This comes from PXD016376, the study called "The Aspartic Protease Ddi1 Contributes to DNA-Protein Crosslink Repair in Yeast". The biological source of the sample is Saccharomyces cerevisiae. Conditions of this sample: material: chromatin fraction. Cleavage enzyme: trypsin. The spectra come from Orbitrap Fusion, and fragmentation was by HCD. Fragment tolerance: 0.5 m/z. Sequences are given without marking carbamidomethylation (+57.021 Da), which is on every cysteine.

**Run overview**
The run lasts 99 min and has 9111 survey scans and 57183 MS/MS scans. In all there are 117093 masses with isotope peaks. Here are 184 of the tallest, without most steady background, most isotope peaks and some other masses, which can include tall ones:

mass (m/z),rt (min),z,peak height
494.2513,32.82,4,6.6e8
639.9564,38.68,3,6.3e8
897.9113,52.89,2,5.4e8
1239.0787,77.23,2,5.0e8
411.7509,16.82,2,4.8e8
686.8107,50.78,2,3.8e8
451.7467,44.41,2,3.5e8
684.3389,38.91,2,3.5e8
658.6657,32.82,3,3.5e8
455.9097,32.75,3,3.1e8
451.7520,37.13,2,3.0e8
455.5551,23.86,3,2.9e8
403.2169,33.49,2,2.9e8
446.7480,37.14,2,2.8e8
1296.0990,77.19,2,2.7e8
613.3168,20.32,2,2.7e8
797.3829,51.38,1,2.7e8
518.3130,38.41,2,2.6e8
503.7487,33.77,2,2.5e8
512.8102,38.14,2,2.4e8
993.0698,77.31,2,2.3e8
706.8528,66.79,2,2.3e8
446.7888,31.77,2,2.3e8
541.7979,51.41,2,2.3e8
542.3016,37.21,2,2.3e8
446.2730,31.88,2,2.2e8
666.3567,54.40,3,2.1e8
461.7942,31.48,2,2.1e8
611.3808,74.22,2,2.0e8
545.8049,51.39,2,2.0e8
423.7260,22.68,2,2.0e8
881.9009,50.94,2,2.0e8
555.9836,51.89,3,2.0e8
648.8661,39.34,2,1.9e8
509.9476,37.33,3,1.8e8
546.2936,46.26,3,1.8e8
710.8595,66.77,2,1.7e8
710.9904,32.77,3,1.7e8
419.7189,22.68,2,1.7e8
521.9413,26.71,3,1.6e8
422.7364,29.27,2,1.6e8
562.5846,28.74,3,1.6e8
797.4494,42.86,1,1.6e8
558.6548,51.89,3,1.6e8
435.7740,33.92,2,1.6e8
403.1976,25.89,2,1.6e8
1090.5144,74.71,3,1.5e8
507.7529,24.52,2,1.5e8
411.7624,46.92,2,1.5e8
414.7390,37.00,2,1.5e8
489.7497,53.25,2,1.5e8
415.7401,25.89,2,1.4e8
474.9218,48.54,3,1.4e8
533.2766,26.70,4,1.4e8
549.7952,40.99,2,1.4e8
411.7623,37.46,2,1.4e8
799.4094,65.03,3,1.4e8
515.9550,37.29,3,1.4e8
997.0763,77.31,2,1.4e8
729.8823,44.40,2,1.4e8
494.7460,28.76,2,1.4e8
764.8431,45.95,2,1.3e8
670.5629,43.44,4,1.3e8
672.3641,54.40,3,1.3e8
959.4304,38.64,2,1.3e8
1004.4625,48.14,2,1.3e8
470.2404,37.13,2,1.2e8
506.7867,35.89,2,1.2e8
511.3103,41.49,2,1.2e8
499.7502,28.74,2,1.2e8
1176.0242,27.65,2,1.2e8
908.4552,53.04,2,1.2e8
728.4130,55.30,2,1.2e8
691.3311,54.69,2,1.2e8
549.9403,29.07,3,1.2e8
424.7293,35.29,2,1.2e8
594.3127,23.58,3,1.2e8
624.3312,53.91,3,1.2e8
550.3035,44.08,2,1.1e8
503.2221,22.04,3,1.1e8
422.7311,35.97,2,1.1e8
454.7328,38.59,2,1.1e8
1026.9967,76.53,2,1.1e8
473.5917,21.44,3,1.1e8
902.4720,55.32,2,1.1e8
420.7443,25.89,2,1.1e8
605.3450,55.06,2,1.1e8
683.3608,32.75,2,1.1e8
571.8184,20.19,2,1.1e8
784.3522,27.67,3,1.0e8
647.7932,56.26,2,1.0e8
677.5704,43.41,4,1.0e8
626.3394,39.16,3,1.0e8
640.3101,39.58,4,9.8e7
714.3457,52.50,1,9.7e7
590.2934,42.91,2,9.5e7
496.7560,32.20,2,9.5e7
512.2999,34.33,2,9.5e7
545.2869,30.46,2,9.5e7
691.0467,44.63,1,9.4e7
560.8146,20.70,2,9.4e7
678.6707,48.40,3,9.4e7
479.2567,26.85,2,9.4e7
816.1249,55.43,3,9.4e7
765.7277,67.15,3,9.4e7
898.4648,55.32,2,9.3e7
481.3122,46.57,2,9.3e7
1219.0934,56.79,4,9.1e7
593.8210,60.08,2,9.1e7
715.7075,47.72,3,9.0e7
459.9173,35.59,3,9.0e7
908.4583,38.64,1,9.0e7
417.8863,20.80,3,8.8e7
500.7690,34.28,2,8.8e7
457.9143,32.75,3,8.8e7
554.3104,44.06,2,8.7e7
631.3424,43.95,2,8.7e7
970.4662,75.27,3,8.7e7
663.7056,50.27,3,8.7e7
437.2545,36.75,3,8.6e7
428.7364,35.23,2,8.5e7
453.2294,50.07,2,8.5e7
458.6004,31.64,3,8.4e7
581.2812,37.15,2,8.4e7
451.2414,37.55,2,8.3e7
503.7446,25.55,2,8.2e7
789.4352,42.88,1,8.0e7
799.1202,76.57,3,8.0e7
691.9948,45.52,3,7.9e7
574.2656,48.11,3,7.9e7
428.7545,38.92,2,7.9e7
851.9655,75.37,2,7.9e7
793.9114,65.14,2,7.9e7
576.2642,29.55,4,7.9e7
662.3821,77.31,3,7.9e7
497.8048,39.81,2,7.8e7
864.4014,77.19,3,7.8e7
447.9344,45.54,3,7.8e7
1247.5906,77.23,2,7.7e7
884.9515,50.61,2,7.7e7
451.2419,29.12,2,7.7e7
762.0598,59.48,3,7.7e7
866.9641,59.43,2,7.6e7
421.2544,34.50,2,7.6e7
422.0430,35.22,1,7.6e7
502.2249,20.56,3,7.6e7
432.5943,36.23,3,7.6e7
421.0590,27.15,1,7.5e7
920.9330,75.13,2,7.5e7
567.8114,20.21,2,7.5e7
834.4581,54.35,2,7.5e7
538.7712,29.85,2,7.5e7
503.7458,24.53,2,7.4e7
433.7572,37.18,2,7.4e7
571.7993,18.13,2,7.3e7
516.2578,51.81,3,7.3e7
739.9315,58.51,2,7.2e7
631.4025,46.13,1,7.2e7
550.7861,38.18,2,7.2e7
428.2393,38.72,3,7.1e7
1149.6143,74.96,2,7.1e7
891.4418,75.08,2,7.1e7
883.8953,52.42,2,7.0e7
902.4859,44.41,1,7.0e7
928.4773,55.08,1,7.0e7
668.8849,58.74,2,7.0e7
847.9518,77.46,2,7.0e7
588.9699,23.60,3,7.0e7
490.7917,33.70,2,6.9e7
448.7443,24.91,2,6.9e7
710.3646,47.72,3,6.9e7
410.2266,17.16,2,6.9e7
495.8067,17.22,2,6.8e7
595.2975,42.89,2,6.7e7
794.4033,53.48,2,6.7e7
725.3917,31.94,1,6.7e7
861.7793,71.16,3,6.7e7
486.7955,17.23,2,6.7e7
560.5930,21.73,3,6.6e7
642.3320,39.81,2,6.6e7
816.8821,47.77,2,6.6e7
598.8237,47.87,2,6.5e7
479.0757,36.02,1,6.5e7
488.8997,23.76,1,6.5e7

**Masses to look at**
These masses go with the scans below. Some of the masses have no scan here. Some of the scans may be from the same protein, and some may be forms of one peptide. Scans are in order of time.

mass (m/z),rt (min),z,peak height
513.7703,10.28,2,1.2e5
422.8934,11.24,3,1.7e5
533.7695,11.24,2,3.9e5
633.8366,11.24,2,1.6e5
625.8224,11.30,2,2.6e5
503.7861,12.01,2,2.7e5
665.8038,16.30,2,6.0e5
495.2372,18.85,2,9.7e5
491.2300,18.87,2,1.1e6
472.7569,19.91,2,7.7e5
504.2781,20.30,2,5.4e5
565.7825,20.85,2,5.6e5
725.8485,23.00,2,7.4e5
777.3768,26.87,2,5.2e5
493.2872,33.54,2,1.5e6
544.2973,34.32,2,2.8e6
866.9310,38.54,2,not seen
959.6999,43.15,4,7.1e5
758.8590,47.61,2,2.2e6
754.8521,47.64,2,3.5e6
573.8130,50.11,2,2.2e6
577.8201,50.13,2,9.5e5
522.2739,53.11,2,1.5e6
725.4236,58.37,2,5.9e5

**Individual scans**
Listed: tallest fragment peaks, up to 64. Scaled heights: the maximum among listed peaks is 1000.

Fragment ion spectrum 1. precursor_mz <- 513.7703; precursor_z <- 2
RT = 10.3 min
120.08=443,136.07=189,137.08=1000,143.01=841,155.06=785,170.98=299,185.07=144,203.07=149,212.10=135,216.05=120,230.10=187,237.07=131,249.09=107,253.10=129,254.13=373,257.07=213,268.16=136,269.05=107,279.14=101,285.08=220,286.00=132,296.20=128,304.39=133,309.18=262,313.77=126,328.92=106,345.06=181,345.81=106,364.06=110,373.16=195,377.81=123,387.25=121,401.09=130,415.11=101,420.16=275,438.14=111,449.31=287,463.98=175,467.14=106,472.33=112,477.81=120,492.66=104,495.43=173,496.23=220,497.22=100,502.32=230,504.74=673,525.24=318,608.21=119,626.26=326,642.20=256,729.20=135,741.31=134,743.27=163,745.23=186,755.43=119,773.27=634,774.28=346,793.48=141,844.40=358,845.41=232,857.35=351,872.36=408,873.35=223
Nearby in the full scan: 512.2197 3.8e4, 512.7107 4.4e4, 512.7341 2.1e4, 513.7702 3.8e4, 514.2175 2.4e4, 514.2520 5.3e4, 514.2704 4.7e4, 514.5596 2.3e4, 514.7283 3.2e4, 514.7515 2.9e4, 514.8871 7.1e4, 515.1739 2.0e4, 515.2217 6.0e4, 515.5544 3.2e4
First choice: ER(+10)NDTFVK(+8)
Certainty: confident, 99%
Alternatives: n/a
Peak annotations: y1 155.06, y2 254.13, y3 401.09, y4 502.32, y5^2 309.18, y7^2 449.31, b2 296.20, b4 525.24, b5 626.26, b6 773.27, b7 872.36, y1-H2O 137.08, b2-NH3 279.14, b5-H2O 608.21, a2 268.16, precursor-H2O^2 504.74, immonium F 120.08, b6 13C 774.28, b7 13C 873.35

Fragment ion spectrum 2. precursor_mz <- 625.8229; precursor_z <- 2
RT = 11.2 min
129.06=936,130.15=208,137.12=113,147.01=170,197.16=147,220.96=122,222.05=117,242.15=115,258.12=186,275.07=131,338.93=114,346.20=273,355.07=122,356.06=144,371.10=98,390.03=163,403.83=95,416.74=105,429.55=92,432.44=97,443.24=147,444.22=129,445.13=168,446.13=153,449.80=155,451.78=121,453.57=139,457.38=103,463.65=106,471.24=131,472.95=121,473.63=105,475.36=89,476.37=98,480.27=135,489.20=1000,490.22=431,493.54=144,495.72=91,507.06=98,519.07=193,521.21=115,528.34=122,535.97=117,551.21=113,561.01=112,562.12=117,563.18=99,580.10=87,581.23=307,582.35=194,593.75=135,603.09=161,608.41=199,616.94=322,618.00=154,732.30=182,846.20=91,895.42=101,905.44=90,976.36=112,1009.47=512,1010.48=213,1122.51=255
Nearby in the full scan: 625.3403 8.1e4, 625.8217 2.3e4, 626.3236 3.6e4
First choice: KINYEQEAQK
Certainty: confident, 99%
Alternatives: n/a
Peak annotations: y1 147.01, y2 275.07, y3 346.20, y4 475.36, y5 603.09, y6 732.30, y7 895.42, y8 1009.47, y9 1122.51, b2 242.15, b3 356.06, b4 519.07, b7 905.44, b8 976.36, b8^2 489.20, y1-H2O 129.06, y2-NH3 258.12, precursor-H2O^2 616.94, y8 13C 1010.48

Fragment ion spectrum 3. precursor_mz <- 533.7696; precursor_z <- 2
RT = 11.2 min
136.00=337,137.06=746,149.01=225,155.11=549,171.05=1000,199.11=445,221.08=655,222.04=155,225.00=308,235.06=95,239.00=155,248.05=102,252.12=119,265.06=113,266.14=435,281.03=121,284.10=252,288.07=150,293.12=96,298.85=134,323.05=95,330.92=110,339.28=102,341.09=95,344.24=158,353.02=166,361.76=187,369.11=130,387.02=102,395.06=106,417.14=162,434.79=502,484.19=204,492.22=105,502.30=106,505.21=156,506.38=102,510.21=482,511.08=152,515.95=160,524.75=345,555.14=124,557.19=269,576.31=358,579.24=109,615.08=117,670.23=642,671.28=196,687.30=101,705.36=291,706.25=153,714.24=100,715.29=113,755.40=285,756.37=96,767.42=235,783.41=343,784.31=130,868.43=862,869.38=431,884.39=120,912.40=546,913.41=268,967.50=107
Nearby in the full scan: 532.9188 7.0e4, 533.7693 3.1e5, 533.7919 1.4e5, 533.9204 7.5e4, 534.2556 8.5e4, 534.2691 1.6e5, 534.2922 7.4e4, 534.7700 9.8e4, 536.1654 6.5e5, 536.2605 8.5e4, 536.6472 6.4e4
First choice: R(+10)VEDCIEK(+8)
Certainty: confident, 99%
Alternatives: n/a
Peak annotations: y1 155.11, y2 284.10, y4 557.19, b2 266.14, b3 395.06, b4 510.21, b5 670.23, b6 783.41, b7 912.40, y1-H2O 137.06, b2-H2O 248.05, b4-H2O 492.22, a7 884.39, precursor-H2O^2 524.75, b4 13C 511.08, b5 13C 671.28, b7 13C 913.41

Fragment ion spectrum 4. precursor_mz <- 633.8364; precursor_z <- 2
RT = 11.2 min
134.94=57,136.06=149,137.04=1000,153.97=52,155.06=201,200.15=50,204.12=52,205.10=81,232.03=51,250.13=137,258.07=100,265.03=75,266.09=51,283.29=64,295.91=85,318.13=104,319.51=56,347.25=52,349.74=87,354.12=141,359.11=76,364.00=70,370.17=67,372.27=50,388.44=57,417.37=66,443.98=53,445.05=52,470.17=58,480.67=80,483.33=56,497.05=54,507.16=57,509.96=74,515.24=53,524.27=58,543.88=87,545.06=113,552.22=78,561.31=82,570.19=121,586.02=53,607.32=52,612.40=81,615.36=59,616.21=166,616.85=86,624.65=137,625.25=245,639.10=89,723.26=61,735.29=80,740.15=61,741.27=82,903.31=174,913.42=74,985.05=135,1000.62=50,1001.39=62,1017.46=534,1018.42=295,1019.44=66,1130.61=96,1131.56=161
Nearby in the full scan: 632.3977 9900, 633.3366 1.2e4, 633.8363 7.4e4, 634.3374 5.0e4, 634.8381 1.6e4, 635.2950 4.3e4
First choice: K(+8)INYEQEAQK(+8)
Certainty: confident, 99%
Alternatives: n/a
Peak annotations: y1 155.06, y3 354.12, y4 483.33, y7 903.31, y8 1017.46, y9 1130.61, b2 250.13, b7 913.42, y1-H2O 137.04, y2-H2O 265.03, y6-NH3 723.26, b2-H2O 232.03, b3-NH3 347.25, precursor-H2O^2 624.65, immonium Y 136.06, y8 13C 1018.42

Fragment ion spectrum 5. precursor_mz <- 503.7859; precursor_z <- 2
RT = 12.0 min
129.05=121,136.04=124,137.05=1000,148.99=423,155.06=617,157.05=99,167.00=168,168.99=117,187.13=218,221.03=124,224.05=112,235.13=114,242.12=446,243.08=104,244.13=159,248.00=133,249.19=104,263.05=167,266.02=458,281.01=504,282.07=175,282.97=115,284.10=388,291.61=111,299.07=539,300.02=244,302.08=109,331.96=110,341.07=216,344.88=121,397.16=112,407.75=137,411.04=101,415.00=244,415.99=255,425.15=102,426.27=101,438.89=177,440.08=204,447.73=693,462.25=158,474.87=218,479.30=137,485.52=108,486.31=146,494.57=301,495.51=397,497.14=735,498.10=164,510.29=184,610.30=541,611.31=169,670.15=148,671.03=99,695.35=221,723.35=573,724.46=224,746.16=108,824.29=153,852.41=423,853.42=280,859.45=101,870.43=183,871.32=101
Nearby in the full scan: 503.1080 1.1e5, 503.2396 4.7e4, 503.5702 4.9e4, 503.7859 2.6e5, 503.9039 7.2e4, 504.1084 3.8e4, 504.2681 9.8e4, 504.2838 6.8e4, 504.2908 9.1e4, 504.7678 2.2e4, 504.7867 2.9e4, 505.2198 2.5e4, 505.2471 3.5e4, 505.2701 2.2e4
First choice: R(+10)SQDILEK(+8)
Certainty: confident, 98%
Alternatives: n/a
Peak annotations: y1 155.06, y2 284.10, y3 397.16, y4 510.29, b4 497.14, b5 610.30, b6 723.35, b7 852.41, y1-H2O 137.05, precursor-H2O^2 494.57, b4 13C 498.10, b5 13C 611.31, b6 13C 724.46, b7 13C 853.42

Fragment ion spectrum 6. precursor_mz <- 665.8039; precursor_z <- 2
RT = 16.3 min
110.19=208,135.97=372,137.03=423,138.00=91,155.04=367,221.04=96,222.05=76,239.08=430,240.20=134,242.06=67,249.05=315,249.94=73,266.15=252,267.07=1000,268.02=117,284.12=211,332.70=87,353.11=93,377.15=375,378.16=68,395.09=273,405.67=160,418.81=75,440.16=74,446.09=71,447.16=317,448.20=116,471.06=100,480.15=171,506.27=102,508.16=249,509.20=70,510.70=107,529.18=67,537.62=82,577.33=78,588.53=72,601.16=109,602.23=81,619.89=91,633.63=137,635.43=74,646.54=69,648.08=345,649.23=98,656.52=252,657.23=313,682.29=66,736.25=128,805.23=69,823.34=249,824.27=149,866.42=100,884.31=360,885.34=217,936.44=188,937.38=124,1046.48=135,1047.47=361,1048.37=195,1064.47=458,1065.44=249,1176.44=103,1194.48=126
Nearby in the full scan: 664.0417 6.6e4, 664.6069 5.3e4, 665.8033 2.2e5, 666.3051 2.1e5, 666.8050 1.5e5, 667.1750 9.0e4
First choice: HEQLSSSDYEK(+8)
Certainty: confident, 99%
Alternatives: n/a
Peak annotations: y1 155.04, y2 284.12, y3 447.16, y5 649.23, y6 736.25, y7 823.34, y8 936.44, y9 1064.47, b2 267.07, b3 395.09, b4 508.16, b6 682.29, b8 884.31, b9 1047.47, b10 1176.44, y1-H2O 137.03, y2-H2O 266.15, y7-H2O 805.23, y9-H2O 1046.48, b2-H2O 249.05, b3-H2O 377.15, b5-H2O 577.33, a2 239.08, a4 480.15, precursor-H2O^2 657.23, immonium Y 135.97, y3 13C 448.20, b4 13C 509.20, y7 13C 824.27, b8 13C 885.34, y8 13C 937.38, b9 13C 1048.37, y9 13C 1065.44

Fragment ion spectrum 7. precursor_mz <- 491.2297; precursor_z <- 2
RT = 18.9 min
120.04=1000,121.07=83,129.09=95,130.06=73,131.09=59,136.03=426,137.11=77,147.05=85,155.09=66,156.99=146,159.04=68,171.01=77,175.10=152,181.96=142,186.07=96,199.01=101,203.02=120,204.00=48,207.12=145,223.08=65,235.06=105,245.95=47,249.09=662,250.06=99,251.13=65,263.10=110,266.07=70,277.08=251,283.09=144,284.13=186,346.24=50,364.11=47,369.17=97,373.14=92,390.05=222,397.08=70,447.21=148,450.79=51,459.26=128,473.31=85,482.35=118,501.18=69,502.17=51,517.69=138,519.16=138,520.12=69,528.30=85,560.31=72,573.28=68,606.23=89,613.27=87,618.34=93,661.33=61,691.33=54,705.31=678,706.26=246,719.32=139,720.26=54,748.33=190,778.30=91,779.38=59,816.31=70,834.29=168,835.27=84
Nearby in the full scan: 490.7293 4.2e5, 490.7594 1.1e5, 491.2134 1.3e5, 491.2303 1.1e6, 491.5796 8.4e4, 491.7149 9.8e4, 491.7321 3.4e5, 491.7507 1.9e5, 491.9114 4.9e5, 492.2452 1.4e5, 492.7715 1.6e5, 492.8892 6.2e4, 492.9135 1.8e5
First choice: FESVENEK
Certainty: confident, 99%
Alternatives: n/a
Peak annotations: y1 147.05, y3 390.05, y4 519.16, y5 618.34, y6 705.31, y7 834.29, b2 277.08, b3 364.11, y1-H2O 129.09, y3-NH3 373.14, y4-H2O 501.18, y7-H2O 816.31, a2 249.09, precursor-H2O^2 482.35

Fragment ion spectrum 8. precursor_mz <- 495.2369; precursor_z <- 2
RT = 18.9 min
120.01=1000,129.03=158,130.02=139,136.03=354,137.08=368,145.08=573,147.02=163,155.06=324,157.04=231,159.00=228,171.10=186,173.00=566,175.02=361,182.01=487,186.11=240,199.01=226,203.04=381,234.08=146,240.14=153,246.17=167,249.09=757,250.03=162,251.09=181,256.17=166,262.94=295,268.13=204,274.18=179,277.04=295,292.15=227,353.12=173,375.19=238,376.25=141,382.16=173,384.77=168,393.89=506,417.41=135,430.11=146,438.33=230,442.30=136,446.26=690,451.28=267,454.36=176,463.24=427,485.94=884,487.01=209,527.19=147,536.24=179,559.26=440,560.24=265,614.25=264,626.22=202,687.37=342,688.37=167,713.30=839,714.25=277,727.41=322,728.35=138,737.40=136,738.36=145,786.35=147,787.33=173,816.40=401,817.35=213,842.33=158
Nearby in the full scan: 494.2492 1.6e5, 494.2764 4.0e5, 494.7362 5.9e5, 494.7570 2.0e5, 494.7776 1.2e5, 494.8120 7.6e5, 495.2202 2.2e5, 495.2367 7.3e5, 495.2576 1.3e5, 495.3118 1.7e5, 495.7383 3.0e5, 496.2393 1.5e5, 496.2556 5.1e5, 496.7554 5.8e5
Against scan 7, the neutral mass is about 8.01 Da heavier. Recurring here: that scan's b2. Shifted by that mass: that scan's y1 to 155.06, y4 to 527.19, y5 to 626.22, y6 to 713.30, y7 to 842.33.
First choice: FESVENEK(+8)
Certainty: confident, 98%
Alternatives: n/a
Peak annotations: y1 155.06, y4 527.19, y5 626.22, y6 713.30, y7 842.33, b2 277.04, b4 463.24, y1-H2O 137.08, a2 249.09, precursor-H2O^2 485.94, y6 13C 714.25

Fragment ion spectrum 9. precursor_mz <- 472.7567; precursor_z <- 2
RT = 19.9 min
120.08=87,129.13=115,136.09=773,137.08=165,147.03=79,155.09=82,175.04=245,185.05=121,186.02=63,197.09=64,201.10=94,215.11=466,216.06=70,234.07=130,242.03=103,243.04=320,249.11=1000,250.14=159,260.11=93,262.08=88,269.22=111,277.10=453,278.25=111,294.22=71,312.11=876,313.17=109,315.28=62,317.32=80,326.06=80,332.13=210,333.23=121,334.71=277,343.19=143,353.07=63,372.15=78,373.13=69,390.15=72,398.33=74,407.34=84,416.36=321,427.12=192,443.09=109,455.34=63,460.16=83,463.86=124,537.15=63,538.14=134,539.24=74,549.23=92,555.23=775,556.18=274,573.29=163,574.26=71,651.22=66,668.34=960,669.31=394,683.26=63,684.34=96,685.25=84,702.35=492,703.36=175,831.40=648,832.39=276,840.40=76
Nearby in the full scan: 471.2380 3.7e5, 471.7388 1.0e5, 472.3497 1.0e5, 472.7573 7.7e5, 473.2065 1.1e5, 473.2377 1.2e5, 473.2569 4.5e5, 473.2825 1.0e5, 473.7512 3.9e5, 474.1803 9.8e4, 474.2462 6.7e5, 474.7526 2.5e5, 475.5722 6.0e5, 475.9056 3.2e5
First choice: IEELQNAK
Certainty: confident, 99%
Alternatives: n/a
Peak annotations: y1 147.03, y3 332.13, y4 460.16, y5 573.29, y6 702.35, y7 831.40, y7^2 416.36, b2 243.04, b3 372.15, y1-H2O 129.13, y2-NH3 201.10, y3-NH3 315.28, y6-H2O 684.34, a2 215.11, precursor-H2O^2 463.86, y5 13C 574.26, y6 13C 703.36, y7 13C 832.39

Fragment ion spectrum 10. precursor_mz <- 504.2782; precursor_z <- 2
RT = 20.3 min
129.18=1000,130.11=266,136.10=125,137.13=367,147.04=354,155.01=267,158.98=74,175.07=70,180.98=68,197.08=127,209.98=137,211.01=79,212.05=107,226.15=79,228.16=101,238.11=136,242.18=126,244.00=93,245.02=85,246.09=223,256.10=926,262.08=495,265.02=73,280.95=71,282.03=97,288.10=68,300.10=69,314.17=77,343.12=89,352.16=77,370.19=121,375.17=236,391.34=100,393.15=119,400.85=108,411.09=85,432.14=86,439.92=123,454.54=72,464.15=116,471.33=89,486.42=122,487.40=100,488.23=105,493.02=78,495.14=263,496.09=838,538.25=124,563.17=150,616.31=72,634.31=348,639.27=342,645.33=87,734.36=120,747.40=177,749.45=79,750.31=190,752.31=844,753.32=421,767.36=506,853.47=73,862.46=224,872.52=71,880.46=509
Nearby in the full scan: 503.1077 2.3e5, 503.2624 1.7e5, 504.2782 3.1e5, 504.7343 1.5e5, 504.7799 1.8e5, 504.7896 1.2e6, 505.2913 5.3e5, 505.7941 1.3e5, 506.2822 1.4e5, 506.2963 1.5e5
First choice: ER(+10)DILDTK(+8)
Certainty: fairly confident, 95%
Alternatives: n/a
Peak annotations: y1 155.01, y2 256.10, y7^2 439.92, b3 411.09, b6 752.31, b7 853.47, y1-H2O 137.13, y2-H2O 238.11, b3-H2O 393.15, b6-H2O 734.36, precursor-H2O^2 495.14, precursor-NH3^2 496.09, b6 13C 753.32

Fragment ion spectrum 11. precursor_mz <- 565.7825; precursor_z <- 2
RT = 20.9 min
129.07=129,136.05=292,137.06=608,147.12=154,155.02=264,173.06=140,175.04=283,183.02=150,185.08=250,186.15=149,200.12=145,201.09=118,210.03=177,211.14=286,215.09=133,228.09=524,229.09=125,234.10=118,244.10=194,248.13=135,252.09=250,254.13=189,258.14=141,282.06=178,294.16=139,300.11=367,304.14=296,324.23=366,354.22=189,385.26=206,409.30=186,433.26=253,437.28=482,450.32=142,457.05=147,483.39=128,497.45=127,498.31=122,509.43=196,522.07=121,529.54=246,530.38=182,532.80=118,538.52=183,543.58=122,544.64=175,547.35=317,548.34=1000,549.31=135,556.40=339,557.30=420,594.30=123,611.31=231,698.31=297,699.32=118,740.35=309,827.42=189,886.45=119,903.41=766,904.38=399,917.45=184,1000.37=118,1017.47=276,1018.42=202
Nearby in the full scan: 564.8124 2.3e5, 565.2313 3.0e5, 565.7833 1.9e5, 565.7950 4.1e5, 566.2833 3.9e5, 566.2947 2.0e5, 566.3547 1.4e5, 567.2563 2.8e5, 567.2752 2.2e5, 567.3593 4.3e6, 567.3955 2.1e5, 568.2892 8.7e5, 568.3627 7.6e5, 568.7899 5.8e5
Relative to scan 4, the neutral mass is about 136.11 Da lighter. Recurring here: scan 4's y1, y3, y4, y7 and y8.
First choice: INYEQEAQK(+8)
Certainty: confident, 99%
Alternatives: n/a
Peak annotations: y1 155.02, y3 354.22, y4 483.39, y5 611.31, y6 740.35, y7 903.41, y8 1017.47, y8^2 509.43, b2 228.09, y1-H2O 137.06, y5-NH3 594.30, b2-H2O 210.03, b2-NH3 211.14, a2 200.12, precursor-H2O^2 556.40, immonium Y 136.05, y7 13C 904.38, y8 13C 1018.42

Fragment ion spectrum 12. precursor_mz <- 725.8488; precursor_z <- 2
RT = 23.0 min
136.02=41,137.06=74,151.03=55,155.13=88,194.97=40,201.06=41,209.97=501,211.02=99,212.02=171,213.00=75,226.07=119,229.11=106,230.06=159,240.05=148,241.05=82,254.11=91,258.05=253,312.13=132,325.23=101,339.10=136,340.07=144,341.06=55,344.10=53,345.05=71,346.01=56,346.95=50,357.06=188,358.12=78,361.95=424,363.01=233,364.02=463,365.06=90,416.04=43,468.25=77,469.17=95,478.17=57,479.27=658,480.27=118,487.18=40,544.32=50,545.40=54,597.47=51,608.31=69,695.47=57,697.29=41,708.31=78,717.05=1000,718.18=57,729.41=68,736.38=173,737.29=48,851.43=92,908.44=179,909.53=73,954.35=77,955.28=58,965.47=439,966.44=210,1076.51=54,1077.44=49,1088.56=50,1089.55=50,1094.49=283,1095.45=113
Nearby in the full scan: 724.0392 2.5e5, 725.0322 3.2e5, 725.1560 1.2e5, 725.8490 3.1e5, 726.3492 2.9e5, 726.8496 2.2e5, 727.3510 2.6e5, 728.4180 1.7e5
First choice: QEVEGGDGAEPQVK(+8)
Certainty: confident, 99%
Alternatives: n/a
Peak annotations: y1 155.13, y2 254.11, y4 479.27, y5 608.31, y7 736.38, y8 851.43, y9 908.44, y10 965.47, y11 1094.49, y12^2 597.47, b2 258.05, b3 357.06, y1-H2O 137.06, y11-H2O 1076.51, b2-H2O 240.05, b3-H2O 339.10, b3-NH3 340.07, b4-H2O 468.25, b4-NH3 469.17, b7-H2O 697.29, b10-H2O 954.35, a2 230.06, precursor-H2O^2 717.05, y4 13C 480.27, y7 13C 737.29, y9 13C 909.53, y10 13C 966.44, y11 13C 1095.45

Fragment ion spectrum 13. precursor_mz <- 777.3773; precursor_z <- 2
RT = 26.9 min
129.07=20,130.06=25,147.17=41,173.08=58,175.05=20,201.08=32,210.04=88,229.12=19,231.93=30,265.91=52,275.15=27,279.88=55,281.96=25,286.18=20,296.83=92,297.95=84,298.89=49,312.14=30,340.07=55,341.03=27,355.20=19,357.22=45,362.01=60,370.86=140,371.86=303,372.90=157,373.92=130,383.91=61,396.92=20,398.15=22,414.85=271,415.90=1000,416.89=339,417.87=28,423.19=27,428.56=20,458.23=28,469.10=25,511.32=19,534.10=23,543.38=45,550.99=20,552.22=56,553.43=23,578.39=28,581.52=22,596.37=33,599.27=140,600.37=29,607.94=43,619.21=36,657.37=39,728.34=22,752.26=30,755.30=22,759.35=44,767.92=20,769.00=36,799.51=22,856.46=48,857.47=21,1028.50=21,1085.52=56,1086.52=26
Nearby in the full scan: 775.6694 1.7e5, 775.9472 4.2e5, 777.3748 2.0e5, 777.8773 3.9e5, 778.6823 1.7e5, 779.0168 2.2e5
First choice: (pyro)-QEVEGGDGAEPQVKK
Certainty: confident, 99%
Alternatives: n/a
Peak annotations: y1 147.17, y2 275.15, y5 599.27, y6 728.34, y7 799.51, y8 856.46, y10 1028.50, y11 1085.52, y11^2 543.38, y13^2 657.37, b3 340.07, b4 469.10, b8 755.30, y1-H2O 129.07, y1-NH3 130.06, y3-NH3 357.22, a3 312.14, y5 13C 600.37, y8 13C 857.47, y11 13C 1086.52

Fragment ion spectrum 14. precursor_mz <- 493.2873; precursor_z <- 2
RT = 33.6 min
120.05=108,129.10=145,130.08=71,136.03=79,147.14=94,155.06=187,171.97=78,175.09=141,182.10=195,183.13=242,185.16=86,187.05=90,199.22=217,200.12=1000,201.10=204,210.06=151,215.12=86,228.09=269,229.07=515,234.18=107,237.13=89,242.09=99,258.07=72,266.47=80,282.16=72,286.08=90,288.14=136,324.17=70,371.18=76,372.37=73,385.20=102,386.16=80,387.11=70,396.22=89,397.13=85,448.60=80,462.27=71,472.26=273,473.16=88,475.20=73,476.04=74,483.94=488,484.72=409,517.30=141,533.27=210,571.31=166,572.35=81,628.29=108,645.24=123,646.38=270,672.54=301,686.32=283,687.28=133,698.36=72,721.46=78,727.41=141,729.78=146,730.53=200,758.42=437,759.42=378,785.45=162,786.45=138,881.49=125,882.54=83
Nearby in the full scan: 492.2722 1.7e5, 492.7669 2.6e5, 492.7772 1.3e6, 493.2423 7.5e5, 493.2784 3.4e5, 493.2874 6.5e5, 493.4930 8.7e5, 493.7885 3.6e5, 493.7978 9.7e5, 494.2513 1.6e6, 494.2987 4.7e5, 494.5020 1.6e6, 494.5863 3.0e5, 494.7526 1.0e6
First choice: NIIQLQEK
Certainty: confident, 98%
Alternatives: n/a
Peak annotations: y1 147.14, y4 517.30, y5 645.24, y6 758.42, b2 228.09, y1-H2O 129.10, y2-H2O 258.07, y5-NH3 628.29, b2-H2O 210.06, b3-NH3 324.17, a2 200.12, precursor-H2O^2 483.94

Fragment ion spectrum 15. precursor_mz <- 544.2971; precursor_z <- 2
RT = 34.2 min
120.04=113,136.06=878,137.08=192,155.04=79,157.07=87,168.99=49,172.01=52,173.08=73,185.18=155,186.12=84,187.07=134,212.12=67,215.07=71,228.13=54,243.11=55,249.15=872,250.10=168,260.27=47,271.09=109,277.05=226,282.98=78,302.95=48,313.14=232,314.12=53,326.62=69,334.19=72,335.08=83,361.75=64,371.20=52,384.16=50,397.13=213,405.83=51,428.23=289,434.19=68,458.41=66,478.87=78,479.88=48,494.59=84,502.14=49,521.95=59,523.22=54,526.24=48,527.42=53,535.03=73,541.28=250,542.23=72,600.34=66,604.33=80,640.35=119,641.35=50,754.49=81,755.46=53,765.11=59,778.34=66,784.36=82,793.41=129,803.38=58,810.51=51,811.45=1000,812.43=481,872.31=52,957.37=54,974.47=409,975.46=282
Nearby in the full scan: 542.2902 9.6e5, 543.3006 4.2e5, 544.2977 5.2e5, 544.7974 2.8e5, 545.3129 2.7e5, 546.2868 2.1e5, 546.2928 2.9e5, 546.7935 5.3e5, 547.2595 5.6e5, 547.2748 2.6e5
First choice: IYGNVIDTGK(+8)
Certainty: confident, 99%
Alternatives: n/a
Peak annotations: y1 155.04, y2 212.12, y3 313.14, y4 428.23, y5 541.28, y5^2 271.09, y6 640.35, y7 754.49, y8 811.45, y9 974.47, b2 277.05, b3 334.19, y5-H2O 523.22, y8-H2O 793.41, y9-NH3 957.37, a2 249.15, immonium Y 136.06, y5 13C 542.23, y6 13C 641.35, y8 13C 812.43, y9 13C 975.46

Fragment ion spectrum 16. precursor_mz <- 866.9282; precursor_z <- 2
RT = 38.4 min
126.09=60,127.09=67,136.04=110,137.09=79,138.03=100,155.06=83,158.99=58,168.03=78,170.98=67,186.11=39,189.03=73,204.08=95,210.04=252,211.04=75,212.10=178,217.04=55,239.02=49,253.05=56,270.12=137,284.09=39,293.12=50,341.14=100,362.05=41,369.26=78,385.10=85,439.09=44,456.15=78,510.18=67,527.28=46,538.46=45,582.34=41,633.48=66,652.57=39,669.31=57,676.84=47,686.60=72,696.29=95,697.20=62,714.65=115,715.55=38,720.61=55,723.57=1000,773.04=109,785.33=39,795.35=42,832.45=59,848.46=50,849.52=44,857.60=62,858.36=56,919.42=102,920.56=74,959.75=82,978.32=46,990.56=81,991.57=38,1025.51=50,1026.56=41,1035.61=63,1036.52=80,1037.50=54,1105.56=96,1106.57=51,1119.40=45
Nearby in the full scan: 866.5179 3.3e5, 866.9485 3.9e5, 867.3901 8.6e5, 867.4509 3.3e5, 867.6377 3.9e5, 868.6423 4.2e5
First choice: TSVPNEDASYSNVTIK(+8)
Certainty: confident, 99%
Alternatives: n/a
Peak annotations: y1 155.06, y3 369.26, y5 582.34, y6 669.31, y7 832.45, y8 919.42, y9 990.56, y10 1105.56, y13^2 723.57, y14^2 773.04, b2 189.03, b4 385.10, y1-NH3 138.03, b2-H2O 170.98, b3-H2O 270.12, immonium Y 136.04, y8 13C 920.56, y9 13C 991.57, y10 13C 1106.57

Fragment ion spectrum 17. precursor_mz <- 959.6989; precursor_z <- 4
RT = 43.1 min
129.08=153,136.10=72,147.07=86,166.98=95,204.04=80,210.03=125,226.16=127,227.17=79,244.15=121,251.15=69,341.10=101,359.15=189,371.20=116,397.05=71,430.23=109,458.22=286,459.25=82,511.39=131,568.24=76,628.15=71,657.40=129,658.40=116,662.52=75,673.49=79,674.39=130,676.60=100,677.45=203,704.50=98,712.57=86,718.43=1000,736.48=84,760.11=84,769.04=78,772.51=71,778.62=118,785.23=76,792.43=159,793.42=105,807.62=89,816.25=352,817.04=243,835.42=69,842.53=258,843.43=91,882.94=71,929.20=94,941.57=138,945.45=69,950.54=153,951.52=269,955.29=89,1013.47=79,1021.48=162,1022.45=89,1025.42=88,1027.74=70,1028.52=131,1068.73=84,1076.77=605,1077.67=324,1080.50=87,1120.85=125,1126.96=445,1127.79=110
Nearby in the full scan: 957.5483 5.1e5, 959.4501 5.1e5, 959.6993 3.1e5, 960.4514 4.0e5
First choice: DKDVPMVDSHEATEEPPTTSTNTPSFPHLAQEQAK with an M+1 precursor
Certainty: tentative, 60%
Alternatives: DKDVPMVDSHEATEEPPTTSTN(deam)TPSFPHLAQEQAK, doubtful, 35%
Peak annotations for the first candidate: y1 147.07, y6 674.39, y9 1021.48, y9^2 511.39, y15^2 835.42, y17^2 929.20, y20^2 1076.77, y20^3 718.43, y31^3 1126.96, b2 244.15, b3 359.15, b4 458.22, b15^2 842.53, y1-H2O 129.08, b2-H2O 226.16, b3-H2O 341.10, a4 430.23, precursor-H2O^4 955.29, b4 13C 459.25, y9 13C 1022.45

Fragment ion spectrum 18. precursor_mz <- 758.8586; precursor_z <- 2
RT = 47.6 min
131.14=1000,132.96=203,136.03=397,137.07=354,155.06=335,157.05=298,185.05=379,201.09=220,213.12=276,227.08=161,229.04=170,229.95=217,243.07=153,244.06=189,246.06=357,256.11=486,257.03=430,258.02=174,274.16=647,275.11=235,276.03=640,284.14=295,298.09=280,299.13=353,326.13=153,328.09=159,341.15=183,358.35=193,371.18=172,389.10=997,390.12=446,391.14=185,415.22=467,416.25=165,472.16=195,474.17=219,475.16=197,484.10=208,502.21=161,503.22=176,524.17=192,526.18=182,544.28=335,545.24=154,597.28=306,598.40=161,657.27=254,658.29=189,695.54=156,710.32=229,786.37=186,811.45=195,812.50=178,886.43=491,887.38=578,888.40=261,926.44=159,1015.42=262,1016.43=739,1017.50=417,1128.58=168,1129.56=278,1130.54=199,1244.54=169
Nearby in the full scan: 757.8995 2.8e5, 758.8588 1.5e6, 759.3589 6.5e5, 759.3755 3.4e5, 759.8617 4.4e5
First choice: LCDLETQLEMEK(+8)
Certainty: confident, 99%
Alternatives: n/a
Peak annotations: y1 155.06, y2 284.14, y3 415.22, y4 544.28, y5 657.27, y7 886.43, y8 1015.42, y9 1128.58, b2 274.16, b3 389.10, b4 502.21, y4-H2O 526.18, b2-H2O 256.11, b3-H2O 371.18, a2 246.06, a4 474.17, y3 13C 416.25, y4 13C 545.24

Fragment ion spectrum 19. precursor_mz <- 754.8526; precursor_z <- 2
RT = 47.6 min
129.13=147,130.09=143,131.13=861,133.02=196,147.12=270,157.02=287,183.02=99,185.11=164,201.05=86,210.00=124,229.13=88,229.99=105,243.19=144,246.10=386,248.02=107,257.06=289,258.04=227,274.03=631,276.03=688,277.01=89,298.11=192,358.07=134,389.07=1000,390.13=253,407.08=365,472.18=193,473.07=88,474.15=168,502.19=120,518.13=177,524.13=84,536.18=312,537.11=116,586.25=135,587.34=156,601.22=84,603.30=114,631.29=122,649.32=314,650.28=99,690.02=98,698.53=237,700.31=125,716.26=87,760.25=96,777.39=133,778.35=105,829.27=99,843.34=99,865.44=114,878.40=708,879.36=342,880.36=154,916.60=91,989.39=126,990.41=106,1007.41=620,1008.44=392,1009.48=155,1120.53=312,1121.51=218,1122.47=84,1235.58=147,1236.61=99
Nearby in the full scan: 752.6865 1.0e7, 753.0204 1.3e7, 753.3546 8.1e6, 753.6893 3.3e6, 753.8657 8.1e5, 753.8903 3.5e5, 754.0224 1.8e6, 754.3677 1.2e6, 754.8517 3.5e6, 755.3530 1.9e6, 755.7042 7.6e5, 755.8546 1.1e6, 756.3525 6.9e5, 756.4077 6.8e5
Relative to scan 18, the neutral mass is about 8.01 Da lighter. Shared peaks include that scan's b2, b3 and b4. Shifted by that mass: scan 18's y1 to 147.12, y2 to 276.03, y3 to 407.08, y4 to 536.18, y5 to 649.32.
First choice: LCDLETQLEMEK
Certainty: confident, 99%
Alternatives: n/a
Peak annotations: y1 147.12, y2 276.03, y3 407.08, y4 536.18, y5 649.32, y6 777.39, y7 878.40, y8 1007.41, y9 1120.53, y10 1235.58, y11^2 698.53, b2 274.03, b3 389.07, b4 502.19, y1-H2O 129.13, y4-H2O 518.13, y6-NH3 760.25, y8-H2O 989.39, b7-NH3 843.34, a2 246.10, a4 474.15, a5 603.30, b5 or y5-H2O 631.29, y4 13C 537.11, y5 13C 650.28, y7 13C 879.36, y8 13C 1008.44, y9 13C 1121.51, y10 13C 1236.61

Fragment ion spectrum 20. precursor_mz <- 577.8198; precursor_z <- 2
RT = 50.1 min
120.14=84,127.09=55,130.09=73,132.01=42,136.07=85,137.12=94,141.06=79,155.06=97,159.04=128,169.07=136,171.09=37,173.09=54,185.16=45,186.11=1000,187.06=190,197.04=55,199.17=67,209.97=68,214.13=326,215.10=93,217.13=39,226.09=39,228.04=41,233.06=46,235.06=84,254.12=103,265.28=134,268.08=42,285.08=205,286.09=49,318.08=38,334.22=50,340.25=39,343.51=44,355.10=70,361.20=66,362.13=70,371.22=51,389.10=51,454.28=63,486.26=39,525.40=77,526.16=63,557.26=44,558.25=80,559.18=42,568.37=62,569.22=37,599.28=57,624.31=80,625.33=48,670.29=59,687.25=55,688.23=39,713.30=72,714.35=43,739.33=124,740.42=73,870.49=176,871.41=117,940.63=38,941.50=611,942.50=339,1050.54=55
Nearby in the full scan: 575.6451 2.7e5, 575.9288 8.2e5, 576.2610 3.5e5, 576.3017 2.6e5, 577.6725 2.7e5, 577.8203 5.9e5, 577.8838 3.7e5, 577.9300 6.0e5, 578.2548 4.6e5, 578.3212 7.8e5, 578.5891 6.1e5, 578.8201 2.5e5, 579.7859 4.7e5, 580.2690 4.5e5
First choice: NVAMDVASIVK(+8)
Certainty: confident, 99%
Alternatives: n/a
Peak annotations: y1 155.06, y2 254.12, y4 454.28, y5 525.40, y6 624.31, y7 739.33, y8 870.49, y9 941.50, b2 214.13, b3 285.08, y1-H2O 137.12, b2-NH3 197.04, b3-NH3 268.08, a2 186.11, y7 13C 740.42, y8 13C 871.41, y9 13C 942.50

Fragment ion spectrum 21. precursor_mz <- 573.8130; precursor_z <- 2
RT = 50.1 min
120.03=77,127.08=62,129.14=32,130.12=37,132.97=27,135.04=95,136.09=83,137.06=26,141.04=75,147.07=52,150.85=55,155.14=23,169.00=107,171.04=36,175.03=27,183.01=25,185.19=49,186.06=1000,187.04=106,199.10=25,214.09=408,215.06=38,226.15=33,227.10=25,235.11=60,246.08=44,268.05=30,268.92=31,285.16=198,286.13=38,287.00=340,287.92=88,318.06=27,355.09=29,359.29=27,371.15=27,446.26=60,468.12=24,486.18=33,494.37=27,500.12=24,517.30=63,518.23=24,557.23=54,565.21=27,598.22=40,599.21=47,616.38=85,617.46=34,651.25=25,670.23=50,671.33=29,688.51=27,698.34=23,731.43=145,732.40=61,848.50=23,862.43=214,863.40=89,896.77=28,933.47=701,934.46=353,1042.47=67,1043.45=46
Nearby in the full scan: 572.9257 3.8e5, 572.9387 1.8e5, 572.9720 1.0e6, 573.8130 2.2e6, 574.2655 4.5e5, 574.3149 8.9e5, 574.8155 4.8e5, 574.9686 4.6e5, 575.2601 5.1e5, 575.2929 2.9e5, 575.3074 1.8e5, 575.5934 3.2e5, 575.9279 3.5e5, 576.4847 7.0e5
Against scan 20, the neutral mass is about 8.01 Da lighter. Recurring here: scan 20's b2 and b3. Shifted by that mass: that scan's y1 to 147.07, y2 to 246.08, y4 to 446.26, y5 to 517.30, y6 to 616.38.
First choice: NVAMDVASIVK
Certainty: confident, 99%
Alternatives: n/a
Peak annotations: y1 147.07, y2 246.08, y3 359.29, y4 446.26, y5 517.30, y6 616.38, y7 731.43, y8 862.43, y9 933.47, b2 214.09, b3 285.16, y1-H2O 129.14, y1-NH3 130.12, b3-NH3 268.05, a2 186.06, y5 13C 518.23, y6 13C 617.46, y7 13C 732.40, y8 13C 863.40, y9 13C 934.46

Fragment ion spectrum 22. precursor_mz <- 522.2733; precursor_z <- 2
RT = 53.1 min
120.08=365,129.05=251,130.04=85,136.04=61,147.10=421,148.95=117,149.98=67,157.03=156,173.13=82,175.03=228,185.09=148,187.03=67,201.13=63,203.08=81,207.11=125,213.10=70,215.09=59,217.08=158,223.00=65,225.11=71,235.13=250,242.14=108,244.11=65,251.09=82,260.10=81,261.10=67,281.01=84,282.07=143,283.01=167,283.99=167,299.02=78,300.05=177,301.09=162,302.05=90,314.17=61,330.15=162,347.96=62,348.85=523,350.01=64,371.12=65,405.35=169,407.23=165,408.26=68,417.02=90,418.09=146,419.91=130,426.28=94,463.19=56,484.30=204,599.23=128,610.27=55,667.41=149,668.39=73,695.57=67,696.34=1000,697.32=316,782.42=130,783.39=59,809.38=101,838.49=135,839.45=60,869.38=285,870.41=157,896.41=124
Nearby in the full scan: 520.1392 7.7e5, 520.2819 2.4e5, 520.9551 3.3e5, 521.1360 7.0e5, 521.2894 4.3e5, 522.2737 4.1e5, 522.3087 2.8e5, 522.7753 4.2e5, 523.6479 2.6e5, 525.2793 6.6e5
First choice: SSSDFIFLK
Certainty: confident, 99%
Alternatives: n/a
Peak annotations: y2 260.10, y3 407.23, y5 667.41, y6 782.42, y7 869.38, b2 175.03, y1-H2O 129.05, y2-H2O 242.14, b2-H2O 157.03, b3-H2O 244.11, y1 or a2 147.10, immonium F 120.08, y5 13C 668.39, y6 13C 783.39, y7 13C 870.41

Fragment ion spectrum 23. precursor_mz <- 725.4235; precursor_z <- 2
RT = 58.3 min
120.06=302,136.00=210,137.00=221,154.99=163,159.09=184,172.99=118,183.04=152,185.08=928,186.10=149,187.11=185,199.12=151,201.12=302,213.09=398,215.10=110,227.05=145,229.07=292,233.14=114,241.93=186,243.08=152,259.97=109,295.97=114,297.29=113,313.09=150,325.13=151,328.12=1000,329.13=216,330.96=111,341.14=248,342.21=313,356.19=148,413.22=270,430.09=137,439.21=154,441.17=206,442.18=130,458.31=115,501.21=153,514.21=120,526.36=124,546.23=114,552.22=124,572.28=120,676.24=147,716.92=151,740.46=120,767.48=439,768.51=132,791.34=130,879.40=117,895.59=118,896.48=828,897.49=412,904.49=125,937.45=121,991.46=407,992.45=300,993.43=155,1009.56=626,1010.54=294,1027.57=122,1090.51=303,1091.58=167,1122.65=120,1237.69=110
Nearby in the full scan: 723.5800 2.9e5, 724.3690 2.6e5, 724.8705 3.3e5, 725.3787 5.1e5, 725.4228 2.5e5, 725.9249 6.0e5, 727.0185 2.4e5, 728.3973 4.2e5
First choice: LVDLLESQLNAVK(+8)
Certainty: confident, 99%
Alternatives: n/a
Peak annotations: y1 154.99, y3 325.13, y4 439.21, y5 552.22, y7 767.48, y8 896.48, y9 1009.56, y10 1122.65, y11 1237.69, b2 213.09, b3 328.12, b4 441.17, y1-H2O 137.00, y8-NH3 879.40, a2 185.08, a4 413.22, a5 526.36, y7 13C 768.51, y8 13C 897.49, y9 13C 1010.54

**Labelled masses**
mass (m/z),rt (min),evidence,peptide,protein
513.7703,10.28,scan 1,ER(+10)NDTFVK(+8),MLP1
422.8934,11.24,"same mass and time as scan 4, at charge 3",K(+8)INYEQEAQK(+8),RSC8
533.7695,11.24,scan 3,R(+10)VEDCIEK(+8),RSC8
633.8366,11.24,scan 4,K(+8)INYEQEAQK(+8),RSC8
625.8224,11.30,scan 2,KINYEQEAQK,RSC8
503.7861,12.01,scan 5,R(+10)SQDILEK(+8),MLP1
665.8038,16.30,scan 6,HEQLSSSDYEK(+8),MLP1
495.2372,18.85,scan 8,FESVENEK(+8),MLP1
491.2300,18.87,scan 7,FESVENEK,MLP1
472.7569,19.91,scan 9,IEELQNAK,MLP1
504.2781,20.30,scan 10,ER(+10)DILDTK(+8),MLP1
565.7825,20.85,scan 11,INYEQEAQK(+8),RSC8
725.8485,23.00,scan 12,QEVEGGDGAEPQVK(+8),RSC8
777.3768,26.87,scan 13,(pyro)-QEVEGGDGAEPQVKK,RSC8
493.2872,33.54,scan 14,NIIQLQEK,MLP1
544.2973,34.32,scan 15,IYGNVIDTGK(+8),ALD5
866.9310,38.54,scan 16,TSVPNEDASYSNVTIK(+8),MLP1
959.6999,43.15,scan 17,DKDVPMVDSHEATEEPPTTSTNTPSFPHLAQEQAK with an M+1 precursor (uncertain),RSC8
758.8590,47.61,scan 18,LCDLETQLEMEK(+8),RSC8
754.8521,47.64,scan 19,LCDLETQLEMEK,RSC8
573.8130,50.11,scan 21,NVAMDVASIVK,RSC8
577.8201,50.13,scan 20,NVAMDVASIVK(+8),RSC8
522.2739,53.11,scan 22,SSSDFIFLK,MLP1
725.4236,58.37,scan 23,LVDLLESQLNAVK(+8),MLP1

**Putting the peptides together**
- Scans 1, 5, 6, 7, 8, 9, 10, 14, 16, 22 and 23: 10 peptides of Protein MLP1 (MLP1, Q02455). These scans cover residues 98-113, 302-314, 382-390, 538-545, 612-627, 1153-1160, 1285-1303 and 1375-1382 of its 1875 residues.
- Scans 2, 3, 4, 11, 12, 13, 17, 18, 19, 20 and 21: 8 peptides of Chromatin structure-remodeling complex protein RSC8 (RSC8, P43609). These scans cover residues 7-41, 55-64, 145-155, 208-222, 346-353 and 447-458 of its 557 residues.